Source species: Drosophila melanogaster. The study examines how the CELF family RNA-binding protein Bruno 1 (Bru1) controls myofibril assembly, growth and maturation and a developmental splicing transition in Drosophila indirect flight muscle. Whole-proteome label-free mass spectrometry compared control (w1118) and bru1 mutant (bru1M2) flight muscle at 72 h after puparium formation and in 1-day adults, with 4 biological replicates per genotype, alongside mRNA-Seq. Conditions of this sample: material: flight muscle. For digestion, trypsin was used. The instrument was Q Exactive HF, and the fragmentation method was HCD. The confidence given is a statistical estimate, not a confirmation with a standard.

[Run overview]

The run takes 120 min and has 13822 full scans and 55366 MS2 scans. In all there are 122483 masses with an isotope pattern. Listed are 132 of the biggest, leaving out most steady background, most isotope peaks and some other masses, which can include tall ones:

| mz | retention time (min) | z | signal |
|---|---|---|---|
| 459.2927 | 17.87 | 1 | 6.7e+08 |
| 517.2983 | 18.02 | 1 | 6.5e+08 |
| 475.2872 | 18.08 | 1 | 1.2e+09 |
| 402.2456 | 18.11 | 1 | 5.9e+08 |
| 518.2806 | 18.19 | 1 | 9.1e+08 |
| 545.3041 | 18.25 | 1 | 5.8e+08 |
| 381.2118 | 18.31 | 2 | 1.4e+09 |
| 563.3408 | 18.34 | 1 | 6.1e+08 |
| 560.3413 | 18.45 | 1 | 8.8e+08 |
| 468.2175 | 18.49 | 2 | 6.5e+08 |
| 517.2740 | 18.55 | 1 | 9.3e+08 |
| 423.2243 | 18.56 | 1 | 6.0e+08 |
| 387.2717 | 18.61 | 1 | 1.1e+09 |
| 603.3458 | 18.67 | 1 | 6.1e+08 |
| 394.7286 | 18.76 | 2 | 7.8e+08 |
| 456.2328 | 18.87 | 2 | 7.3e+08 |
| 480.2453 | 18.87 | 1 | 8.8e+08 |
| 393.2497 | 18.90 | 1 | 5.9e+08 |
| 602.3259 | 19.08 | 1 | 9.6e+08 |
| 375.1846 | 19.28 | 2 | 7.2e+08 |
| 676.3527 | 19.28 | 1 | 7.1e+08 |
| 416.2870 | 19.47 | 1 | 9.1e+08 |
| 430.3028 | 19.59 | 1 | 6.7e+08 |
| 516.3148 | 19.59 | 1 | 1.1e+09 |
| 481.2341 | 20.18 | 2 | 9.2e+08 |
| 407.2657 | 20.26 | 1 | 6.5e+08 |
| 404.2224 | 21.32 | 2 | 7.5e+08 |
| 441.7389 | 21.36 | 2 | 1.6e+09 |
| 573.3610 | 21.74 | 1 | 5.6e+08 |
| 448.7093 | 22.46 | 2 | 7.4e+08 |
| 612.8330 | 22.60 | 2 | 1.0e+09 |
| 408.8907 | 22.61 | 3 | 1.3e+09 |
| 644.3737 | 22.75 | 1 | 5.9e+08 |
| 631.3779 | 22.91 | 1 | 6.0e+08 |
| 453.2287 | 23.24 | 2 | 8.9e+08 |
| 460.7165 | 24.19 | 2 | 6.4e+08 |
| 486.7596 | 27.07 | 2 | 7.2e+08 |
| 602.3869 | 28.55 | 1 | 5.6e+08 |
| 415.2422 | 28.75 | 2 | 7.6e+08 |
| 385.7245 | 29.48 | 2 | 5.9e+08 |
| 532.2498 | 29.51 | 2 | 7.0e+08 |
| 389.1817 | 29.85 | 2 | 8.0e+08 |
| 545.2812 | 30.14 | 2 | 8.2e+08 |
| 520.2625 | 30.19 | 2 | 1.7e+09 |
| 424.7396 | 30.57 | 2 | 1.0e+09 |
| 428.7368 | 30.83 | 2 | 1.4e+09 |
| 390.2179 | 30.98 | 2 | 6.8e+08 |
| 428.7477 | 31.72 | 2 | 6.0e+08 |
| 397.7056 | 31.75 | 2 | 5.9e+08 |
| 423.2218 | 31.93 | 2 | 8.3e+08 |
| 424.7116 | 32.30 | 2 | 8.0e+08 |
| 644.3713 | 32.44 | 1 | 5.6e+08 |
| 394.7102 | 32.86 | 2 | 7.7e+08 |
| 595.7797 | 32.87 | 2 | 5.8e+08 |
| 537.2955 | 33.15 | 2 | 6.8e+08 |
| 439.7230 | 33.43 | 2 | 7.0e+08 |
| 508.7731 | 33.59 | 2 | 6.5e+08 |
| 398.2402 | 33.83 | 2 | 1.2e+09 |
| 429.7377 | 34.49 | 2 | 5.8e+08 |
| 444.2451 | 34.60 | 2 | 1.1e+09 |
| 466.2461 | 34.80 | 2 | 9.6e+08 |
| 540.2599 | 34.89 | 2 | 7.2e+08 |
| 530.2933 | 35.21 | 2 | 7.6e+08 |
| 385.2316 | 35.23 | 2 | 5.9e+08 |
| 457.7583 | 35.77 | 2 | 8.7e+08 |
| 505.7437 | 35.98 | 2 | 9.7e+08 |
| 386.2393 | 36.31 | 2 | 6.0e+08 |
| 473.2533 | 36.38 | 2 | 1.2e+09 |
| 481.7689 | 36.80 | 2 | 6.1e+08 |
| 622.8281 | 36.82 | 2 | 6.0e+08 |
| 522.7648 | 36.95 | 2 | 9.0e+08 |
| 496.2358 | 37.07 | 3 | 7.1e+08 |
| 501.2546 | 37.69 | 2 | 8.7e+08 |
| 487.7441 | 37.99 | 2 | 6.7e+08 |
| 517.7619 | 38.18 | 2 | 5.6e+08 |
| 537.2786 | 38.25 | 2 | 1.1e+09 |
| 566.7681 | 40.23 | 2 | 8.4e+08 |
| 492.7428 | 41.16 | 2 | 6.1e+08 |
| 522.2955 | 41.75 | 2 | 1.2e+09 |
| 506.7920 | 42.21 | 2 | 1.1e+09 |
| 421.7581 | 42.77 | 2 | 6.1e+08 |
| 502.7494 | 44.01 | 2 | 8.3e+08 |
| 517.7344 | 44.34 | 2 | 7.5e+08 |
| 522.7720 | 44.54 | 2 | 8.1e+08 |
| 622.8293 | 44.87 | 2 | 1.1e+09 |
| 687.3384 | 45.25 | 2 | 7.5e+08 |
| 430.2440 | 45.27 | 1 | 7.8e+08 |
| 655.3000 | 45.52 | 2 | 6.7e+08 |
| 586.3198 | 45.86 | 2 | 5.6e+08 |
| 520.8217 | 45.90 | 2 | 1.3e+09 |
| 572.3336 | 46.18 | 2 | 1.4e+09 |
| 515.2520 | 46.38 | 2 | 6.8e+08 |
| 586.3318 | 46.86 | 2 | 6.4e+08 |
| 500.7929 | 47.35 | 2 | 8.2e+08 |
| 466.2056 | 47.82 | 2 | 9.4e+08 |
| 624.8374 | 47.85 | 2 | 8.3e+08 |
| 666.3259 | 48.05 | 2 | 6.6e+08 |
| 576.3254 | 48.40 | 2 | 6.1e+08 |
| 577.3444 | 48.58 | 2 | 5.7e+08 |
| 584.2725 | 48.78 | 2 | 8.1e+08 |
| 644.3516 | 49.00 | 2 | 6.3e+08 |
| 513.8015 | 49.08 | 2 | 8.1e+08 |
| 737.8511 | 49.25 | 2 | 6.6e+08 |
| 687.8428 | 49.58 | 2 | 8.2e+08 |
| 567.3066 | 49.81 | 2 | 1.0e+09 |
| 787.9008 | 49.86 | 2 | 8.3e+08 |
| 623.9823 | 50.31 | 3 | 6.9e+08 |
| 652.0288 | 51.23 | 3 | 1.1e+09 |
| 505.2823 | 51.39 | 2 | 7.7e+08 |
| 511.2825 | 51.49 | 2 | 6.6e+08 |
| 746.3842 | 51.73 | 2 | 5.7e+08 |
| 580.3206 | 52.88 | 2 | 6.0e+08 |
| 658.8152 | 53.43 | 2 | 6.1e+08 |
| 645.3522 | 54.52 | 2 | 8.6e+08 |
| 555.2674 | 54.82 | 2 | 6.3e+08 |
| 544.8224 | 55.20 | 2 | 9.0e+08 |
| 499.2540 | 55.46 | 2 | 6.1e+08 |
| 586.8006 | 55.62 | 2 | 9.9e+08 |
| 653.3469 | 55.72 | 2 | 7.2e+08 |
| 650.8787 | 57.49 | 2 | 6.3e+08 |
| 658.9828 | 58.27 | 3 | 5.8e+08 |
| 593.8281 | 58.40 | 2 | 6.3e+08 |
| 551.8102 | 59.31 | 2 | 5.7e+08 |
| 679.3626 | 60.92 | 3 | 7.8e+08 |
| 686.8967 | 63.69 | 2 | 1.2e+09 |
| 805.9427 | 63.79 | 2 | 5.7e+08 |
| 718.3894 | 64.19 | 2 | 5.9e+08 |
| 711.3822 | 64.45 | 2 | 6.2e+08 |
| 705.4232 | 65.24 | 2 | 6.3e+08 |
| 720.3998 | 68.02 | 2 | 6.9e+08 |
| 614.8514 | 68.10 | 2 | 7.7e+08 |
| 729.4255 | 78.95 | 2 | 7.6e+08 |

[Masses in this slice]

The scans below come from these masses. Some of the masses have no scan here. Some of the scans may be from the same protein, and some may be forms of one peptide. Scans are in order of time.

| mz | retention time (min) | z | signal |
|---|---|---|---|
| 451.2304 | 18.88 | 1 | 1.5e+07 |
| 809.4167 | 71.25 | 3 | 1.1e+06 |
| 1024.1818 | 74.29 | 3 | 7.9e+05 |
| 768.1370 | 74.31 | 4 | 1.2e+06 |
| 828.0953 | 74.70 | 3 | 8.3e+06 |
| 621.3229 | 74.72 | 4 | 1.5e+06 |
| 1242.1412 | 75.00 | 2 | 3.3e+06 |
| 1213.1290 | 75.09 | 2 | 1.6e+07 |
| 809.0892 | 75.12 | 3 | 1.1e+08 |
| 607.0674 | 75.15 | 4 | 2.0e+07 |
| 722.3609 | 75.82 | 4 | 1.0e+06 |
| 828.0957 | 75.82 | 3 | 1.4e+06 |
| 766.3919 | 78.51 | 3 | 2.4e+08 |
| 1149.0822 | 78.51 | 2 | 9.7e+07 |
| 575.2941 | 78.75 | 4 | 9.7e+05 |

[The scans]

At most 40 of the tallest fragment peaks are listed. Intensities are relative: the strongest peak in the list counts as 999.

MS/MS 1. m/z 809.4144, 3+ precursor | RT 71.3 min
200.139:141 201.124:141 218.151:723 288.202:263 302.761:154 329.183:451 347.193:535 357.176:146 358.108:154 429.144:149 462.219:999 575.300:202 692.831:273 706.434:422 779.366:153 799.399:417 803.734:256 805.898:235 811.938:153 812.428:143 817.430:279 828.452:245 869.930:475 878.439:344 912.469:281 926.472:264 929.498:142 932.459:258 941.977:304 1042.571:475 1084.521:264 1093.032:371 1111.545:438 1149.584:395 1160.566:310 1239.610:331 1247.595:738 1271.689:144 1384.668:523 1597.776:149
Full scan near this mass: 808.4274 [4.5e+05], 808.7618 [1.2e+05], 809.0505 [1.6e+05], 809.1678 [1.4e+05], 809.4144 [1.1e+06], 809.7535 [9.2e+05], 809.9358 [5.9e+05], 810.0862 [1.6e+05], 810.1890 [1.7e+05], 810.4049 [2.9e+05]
Sequence: KLESELQTLHSDLDELLN[Deamidated]EAK - 0.99
Explained peaks:
200.139  y2-H2O
201.124  y2-NH3
218.151  y2
329.183  y3-H2O
347.193  y3
462.219  y4
575.300  y5
692.831  y12++
803.734  parent-NH3+++
817.430  y7
828.452  b7
869.930  b15++
912.469  b8-NH3
926.472  b16++
929.498  b8
932.459  y8
1042.571  b9
1084.521  y19-NH3++
1093.032  y19++
1149.584  y20++
1160.566  y10
1247.595  y11
1384.668  y12

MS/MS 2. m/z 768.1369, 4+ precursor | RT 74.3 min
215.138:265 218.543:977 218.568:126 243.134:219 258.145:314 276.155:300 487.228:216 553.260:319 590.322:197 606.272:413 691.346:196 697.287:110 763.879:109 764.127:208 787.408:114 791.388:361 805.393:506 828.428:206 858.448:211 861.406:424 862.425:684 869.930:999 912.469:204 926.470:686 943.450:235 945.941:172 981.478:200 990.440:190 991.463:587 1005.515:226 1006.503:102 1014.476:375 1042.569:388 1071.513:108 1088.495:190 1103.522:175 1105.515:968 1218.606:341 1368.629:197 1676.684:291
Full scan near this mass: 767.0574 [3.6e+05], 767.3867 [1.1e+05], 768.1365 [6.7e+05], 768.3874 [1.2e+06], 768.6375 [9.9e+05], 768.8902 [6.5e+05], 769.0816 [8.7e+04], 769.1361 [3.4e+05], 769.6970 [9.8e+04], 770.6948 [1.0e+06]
Relative to scan 1, the neutral mass is about 643.30 Da heavier. Shared peaks include scan 1's b9, b15++ and b16++. Shifted by that mass, divided by the ion's charge: that scan's y4 to 1105.515 (y9 here), y5 to 1218.606 (y10 here), y12++ to 1014.476 (y17++ here).
Sequence: KLESELQTLHSDLDELLNEAK[Carbamidomethyl]NSEEK - 0.90
Explained peaks:
215.138  int. TL
243.134  int. LE
258.145  y2-H2O
276.155  y2
487.228  y8-H2O++
553.260  y9++
590.322  b10++
606.272  y5
691.346  b12++
763.879  parent-NH3++++
764.127  parent-NH3++++ isotope
791.388  y6
805.393  b14++
861.406  b15-NH3++
862.425  y7
869.930  b15++
912.469  b8-NH3
926.470  b16++
943.450  y24+++
945.941  y16++
991.463  y8
1014.476  y17++
1042.569  b9
1088.495  y9-NH3
1105.515  y9
1218.606  y10

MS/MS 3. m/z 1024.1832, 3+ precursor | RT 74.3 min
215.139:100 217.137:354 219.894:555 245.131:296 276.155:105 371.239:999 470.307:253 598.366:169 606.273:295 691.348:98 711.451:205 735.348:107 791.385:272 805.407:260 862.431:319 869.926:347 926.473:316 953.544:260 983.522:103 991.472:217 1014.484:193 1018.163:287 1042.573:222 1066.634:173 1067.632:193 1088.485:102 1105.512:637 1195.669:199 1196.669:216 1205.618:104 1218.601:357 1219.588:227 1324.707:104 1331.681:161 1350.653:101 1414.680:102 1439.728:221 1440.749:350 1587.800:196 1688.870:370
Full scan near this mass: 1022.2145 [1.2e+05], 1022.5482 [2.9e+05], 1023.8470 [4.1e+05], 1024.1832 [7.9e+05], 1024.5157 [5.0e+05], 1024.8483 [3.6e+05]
Sequence: KLESELQTLHSDLDELLNEAK[Carboxymethyl]NSEEK - 0.35; something else - 0.65
Explained peaks:
276.155  y2
606.273  y5
691.348  b12++
805.407  b14++
869.926  b15++
926.473  b16++
1018.163  parent-H2O+++
1042.573  b9
1088.485  y9-H2O
1219.588  y10
1350.653  y23++

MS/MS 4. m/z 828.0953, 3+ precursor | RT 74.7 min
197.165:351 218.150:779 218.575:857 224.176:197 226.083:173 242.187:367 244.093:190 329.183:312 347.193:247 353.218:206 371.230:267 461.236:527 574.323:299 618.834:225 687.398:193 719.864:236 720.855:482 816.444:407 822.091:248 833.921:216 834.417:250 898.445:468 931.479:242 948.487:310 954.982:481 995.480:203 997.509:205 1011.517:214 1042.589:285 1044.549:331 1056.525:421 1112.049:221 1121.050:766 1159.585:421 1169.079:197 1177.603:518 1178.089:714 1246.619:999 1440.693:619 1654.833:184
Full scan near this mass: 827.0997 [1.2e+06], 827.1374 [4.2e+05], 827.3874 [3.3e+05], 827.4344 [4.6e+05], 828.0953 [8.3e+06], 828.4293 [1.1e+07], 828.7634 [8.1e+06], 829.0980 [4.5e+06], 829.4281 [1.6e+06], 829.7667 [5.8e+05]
Compared with scan 1, this peptide measures about 56.04 Da heavier. Shared peaks include scan 1's b9, y2 and y3. Moved by the same mass, divided by the ion's charge: scan 1's y12 to 1440.693, y12++ to 720.855, y19++ to 1121.050, y20++ to 1177.603.
Sequence: KLESELQTLH[Carbamidomethyl]SDLDELLNEAK - 0.90
Explained peaks:
218.150  y2
224.176  b2-H2O
226.083  int. NE-H2O
242.187  b2
244.093  int. NE
329.183  y3-H2O
347.193  y3
353.218  b3-H2O
371.230  b3
461.236  y4
574.323  y5
618.834  b10++
687.398  y6
719.864  b12++
720.855  y12++
816.444  y7
822.091  parent-H2O+++
833.921  b14++
834.417  b14++ isotope
898.445  b15++
931.479  y8
948.487  y16++
954.982  b16++
1011.517  b17++
1042.589  b9
1044.549  y9
1056.525  y18++
1112.049  y19-H2O++
1121.050  y19++
1159.585  y10
1169.079  y20-NH3++
1177.603  y20++
1246.619  y11
1440.693  y12
1654.833  y14

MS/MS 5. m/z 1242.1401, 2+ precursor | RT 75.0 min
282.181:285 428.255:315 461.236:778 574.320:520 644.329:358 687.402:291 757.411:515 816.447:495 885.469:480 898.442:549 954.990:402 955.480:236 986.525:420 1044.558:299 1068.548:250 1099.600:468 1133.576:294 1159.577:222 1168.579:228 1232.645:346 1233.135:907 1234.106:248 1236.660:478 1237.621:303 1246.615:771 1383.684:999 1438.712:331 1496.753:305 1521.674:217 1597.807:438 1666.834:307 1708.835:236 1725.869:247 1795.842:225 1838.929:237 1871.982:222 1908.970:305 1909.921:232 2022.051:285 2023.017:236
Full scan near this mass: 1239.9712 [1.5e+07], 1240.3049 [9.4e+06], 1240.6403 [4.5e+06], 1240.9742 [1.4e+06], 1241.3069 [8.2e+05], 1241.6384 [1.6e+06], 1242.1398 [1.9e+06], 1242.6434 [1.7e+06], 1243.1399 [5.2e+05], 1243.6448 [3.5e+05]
Sequence: K[Carboxymethyl]LESELQTLHSDLDELLNEAK - 0.40; something else - 0.60
Explained peaks:
282.181  b2-H2O
461.236  y4
574.320  y5
687.402  y6
816.447  y7
955.480  b16++
1044.558  y9
1133.576  b19++
1159.577  y10
1233.135  parent-H2O++
1237.621  b10
1246.615  y11
1383.684  y12
1496.753  y13
1597.807  y14
1708.835  y15-NH3
1725.869  y15
1838.929  y16
1909.921  b16
2023.017  b17

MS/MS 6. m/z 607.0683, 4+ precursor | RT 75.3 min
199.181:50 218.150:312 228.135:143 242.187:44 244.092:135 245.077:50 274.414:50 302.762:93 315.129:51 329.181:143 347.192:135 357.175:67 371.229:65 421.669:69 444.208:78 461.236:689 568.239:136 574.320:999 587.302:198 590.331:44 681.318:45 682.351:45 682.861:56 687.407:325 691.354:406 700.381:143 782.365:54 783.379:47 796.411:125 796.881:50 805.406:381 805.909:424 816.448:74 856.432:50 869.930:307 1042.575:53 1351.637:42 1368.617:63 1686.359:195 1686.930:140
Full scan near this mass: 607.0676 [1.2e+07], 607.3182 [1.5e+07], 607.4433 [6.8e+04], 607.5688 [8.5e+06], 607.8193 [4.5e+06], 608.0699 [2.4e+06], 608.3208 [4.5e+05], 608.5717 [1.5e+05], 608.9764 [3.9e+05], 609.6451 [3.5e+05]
Against scan 4, the neutral mass is about 57.02 Da lighter. Recurring here: scan 4's b3, b9, y2, y3, y4, y5, y6 and y7. Moved by the same mass, divided by the ion's charge: scan 4's b10++ to 590.331, b12++ to 691.354, b14++ to 805.406, b15++ to 869.930.
Sequence: KLESELQTLHSDLDELLNEAK - 0.99
Explained peaks:
218.150  y2
228.135  int. LN
242.187  b2
244.092  int. NE
245.077  int. DE
315.129  int. NEA
329.181  y3-H2O
347.192  y3
357.175  int. LNE
371.229  b3
444.208  y4-NH3
461.236  y4
574.320  y5
587.302  b5
590.331  b10++
682.351  b12-H2O++
687.407  y6
691.354  b12++
700.381  b6
796.411  b14-H2O++
805.406  b14++
805.909  b14++ isotope
816.448  y7
869.930  b15++
1042.575  b9

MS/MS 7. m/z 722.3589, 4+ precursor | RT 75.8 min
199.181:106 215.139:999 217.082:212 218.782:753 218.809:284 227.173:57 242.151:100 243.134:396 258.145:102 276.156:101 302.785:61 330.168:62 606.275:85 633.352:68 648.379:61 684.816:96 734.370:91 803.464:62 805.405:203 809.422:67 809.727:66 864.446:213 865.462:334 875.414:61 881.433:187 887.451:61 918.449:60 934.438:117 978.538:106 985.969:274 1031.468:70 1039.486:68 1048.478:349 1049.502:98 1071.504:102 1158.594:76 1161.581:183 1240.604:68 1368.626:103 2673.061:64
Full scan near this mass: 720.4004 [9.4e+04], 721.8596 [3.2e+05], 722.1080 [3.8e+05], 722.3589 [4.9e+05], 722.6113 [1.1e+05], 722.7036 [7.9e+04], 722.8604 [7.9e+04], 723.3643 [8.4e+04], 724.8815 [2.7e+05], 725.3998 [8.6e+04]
Sequence: LESELQTLHSDLDELLNEAKNSEEK picked at isotope +2 - 0.98
Explained peaks:
215.139  a2
217.082  int. ES
242.151  int. LQ
243.134  b2
258.145  y2-H2O
276.156  y2
330.168  b3
606.275  y5
734.370  y6
805.405  y7
809.422  y21+++
881.433  y23+++
934.438  y8
985.969  y17++
1031.468  y9-NH3
1048.478  y9
1161.581  y10
1240.604  b22++

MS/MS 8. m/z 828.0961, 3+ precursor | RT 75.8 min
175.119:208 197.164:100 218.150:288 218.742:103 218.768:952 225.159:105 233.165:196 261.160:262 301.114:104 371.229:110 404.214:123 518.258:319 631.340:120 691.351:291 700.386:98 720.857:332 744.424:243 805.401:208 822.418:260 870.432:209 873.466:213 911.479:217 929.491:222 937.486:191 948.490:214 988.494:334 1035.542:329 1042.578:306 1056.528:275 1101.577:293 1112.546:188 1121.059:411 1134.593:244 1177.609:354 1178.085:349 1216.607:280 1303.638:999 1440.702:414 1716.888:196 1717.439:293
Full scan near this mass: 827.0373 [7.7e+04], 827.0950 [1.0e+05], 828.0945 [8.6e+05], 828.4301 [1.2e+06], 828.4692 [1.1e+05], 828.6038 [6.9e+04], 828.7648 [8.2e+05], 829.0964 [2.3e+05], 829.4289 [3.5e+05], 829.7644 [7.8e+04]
The same precursor as scan 4. A modification may sit on another residue here, which would move the fragments between the two sites. The peaks in common include scan 4's b3, b9, y2, y12, y12++, y16++, y18++ and y19++.
Sequence: KLESELQTLHSDLDELLNE[Carbamidomethyl]AK - 0.90
Explained peaks:
218.150  y2
225.159  b2-NH3
301.114  int. NE[Carbamidomethyl]
371.229  b3
404.214  y3
518.258  y4
631.340  y5
691.351  b12++
700.386  b6
720.857  y12++
744.424  y6
805.401  b14++
822.418  parent-NH3+++
873.466  y7
911.479  b8-H2O
929.491  b8
948.490  y16++
988.494  y8
1042.578  b9
1056.528  y18++
1101.577  y9
1112.546  y19-NH3++
1121.059  y19++
1216.607  y10
1303.638  y11
1440.702  y12

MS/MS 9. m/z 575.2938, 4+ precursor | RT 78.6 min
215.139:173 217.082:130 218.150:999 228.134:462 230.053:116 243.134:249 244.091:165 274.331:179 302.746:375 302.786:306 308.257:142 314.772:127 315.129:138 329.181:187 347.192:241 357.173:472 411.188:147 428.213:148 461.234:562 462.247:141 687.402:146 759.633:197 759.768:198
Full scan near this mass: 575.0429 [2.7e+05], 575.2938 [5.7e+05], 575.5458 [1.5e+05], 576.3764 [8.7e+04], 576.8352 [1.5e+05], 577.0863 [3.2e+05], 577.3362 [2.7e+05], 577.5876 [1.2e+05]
Sequence: LESELQTLHSDLDELLNEAK picked at isotope +1 - 0.90
Explained peaks:
215.139  a2
217.082  int. ES
218.150  y2
228.134  int. LN
243.134  b2
244.091  int. NE
315.129  int. NEA
329.181  y3-H2O
347.192  y3
357.173  int. LNE
428.213  int. LNEA
461.234  y4
687.402  y6

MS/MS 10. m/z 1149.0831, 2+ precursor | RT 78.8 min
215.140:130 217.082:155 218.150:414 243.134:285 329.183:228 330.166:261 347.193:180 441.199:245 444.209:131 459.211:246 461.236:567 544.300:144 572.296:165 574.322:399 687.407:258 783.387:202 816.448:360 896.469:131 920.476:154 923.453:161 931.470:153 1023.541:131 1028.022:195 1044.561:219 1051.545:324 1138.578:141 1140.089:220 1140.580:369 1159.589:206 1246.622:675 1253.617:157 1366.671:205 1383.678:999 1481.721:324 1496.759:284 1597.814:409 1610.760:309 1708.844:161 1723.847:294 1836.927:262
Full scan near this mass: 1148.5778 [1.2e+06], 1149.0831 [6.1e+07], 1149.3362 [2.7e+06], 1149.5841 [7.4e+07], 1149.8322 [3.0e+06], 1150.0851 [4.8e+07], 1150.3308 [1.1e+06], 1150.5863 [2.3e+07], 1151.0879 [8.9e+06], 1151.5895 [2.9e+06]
Compared with scan 6, this peptide measures about 128.09 Da lighter. Recurring here: scan 6's y2, y3, y4, y5, y6 and y7. Moved by the same mass: scan 6's b3 to 243.134 (b2 here), b5 to 459.211 (b4 here), b6 to 572.296 (b5 here).
Sequence: LESELQTLHSDLDELLNEAK - 0.99
Explained peaks:
215.140  a2
217.082  int. ES
218.150  y2
243.134  b2
329.183  y3-H2O
330.166  b3
347.193  y3
441.199  b4-H2O
444.209  y4-NH3
459.211  b4
461.236  y4
544.300  a5
572.296  b5
574.322  y5
687.407  y6
783.387  b7-H2O
816.448  y7
896.469  b8-H2O
931.470  y8
1028.022  y18++
1044.561  y9
1051.545  b9
1138.578  b10
1140.089  parent-H2O++
1140.580  parent-NH3++
1159.589  y10
1246.622  y11
1253.617  b11
1383.678  y12
1481.721  b13
1496.759  y13
1597.814  y14
1610.760  b14
1708.844  y15-NH3
1723.847  b15
1836.927  b16

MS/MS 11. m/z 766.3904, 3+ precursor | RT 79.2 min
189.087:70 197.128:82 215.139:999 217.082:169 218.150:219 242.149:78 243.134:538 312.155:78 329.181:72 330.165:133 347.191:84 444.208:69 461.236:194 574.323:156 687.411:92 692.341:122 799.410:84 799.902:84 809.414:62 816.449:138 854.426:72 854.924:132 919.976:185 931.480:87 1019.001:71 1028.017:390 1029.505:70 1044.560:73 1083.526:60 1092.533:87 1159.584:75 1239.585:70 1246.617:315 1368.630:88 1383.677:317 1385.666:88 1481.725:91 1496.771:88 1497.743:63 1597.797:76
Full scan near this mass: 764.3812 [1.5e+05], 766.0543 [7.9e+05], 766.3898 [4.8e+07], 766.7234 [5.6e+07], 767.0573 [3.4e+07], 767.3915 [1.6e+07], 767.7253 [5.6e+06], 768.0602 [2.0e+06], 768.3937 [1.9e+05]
Same neutral mass as scan 10, at another charge and at about the same time. Recurring here: that scan's y8, y9, y10, y11, y12, y13, y14 and y18++.
Sequence: LESELQTLHSDLDELLNEAK - 0.99
Explained peaks:
189.087  int. ES-CO
215.139  a2
217.082  int. ES
218.150  y2
242.149  int. LQ
243.134  b2
312.155  b3-H2O
329.181  y3-H2O
330.165  b3
347.191  y3
444.208  y4-NH3
461.236  y4
574.323  y5
687.411  y6
692.341  y12++
799.410  y14++
816.449  y7
854.426  y15-H2O++
854.924  y15-NH3++
919.976  y16++
931.480  y8
1019.001  y18-H2O++
1028.017  y18++
1044.560  y9
1083.526  y19-H2O++
1092.533  y19++
1159.584  y10
1246.617  y11
1383.677  y12
1481.725  b13
1496.771  y13
1597.797  y14

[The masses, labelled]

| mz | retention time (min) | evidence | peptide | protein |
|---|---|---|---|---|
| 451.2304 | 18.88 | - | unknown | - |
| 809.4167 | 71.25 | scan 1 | KLESELQTLHSDLDELLN[Deamidated]EAK | Mhc |
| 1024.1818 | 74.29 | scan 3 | KLESELQTLHSDLDELLNEAK[Carboxymethyl]NSEEK (only a guess) | Mhc, if the peptide is right |
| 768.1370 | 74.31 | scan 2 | KLESELQTLHSDLDELLNEAK[Carbamidomethyl]NSEEK | Mhc |
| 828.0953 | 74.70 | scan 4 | KLESELQTLH[Carbamidomethyl]SDLDELLNEAK | Mhc |
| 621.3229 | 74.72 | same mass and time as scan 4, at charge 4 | KLESELQTLH[Carbamidomethyl]SDLDELLNEAK | Mhc |
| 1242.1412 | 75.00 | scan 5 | K[Carboxymethyl]LESELQTLHSDLDELLNEAK (only a guess) | Mhc, if the peptide is right |
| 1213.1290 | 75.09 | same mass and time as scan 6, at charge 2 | KLESELQTLHSDLDELLNEAK | Mhc |
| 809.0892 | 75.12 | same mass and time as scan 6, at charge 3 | KLESELQTLHSDLDELLNEAK | Mhc |
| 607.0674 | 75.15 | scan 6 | KLESELQTLHSDLDELLNEAK | Mhc |
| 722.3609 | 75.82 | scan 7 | LESELQTLHSDLDELLNEAKNSEEK picked at isotope +2 | Mhc |
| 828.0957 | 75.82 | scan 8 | KLESELQTLHSDLDELLNE[Carbamidomethyl]AK | Mhc |
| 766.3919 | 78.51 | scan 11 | LESELQTLHSDLDELLNEAK | Mhc |
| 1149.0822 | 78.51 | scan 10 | LESELQTLHSDLDELLNEAK | Mhc |
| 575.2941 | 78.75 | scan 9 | LESELQTLHSDLDELLNEAK picked at isotope +1 | Mhc |

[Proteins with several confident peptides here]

- Scans 1, 2, 4, 6, 7, 8, 9, 10 and 11: 4 peptides of Myosin heavy chain, muscle (Mhc, P05661). These scans cover residues 1728-1753 of its 1962 residues. Scans 3 and 5 may belong here too.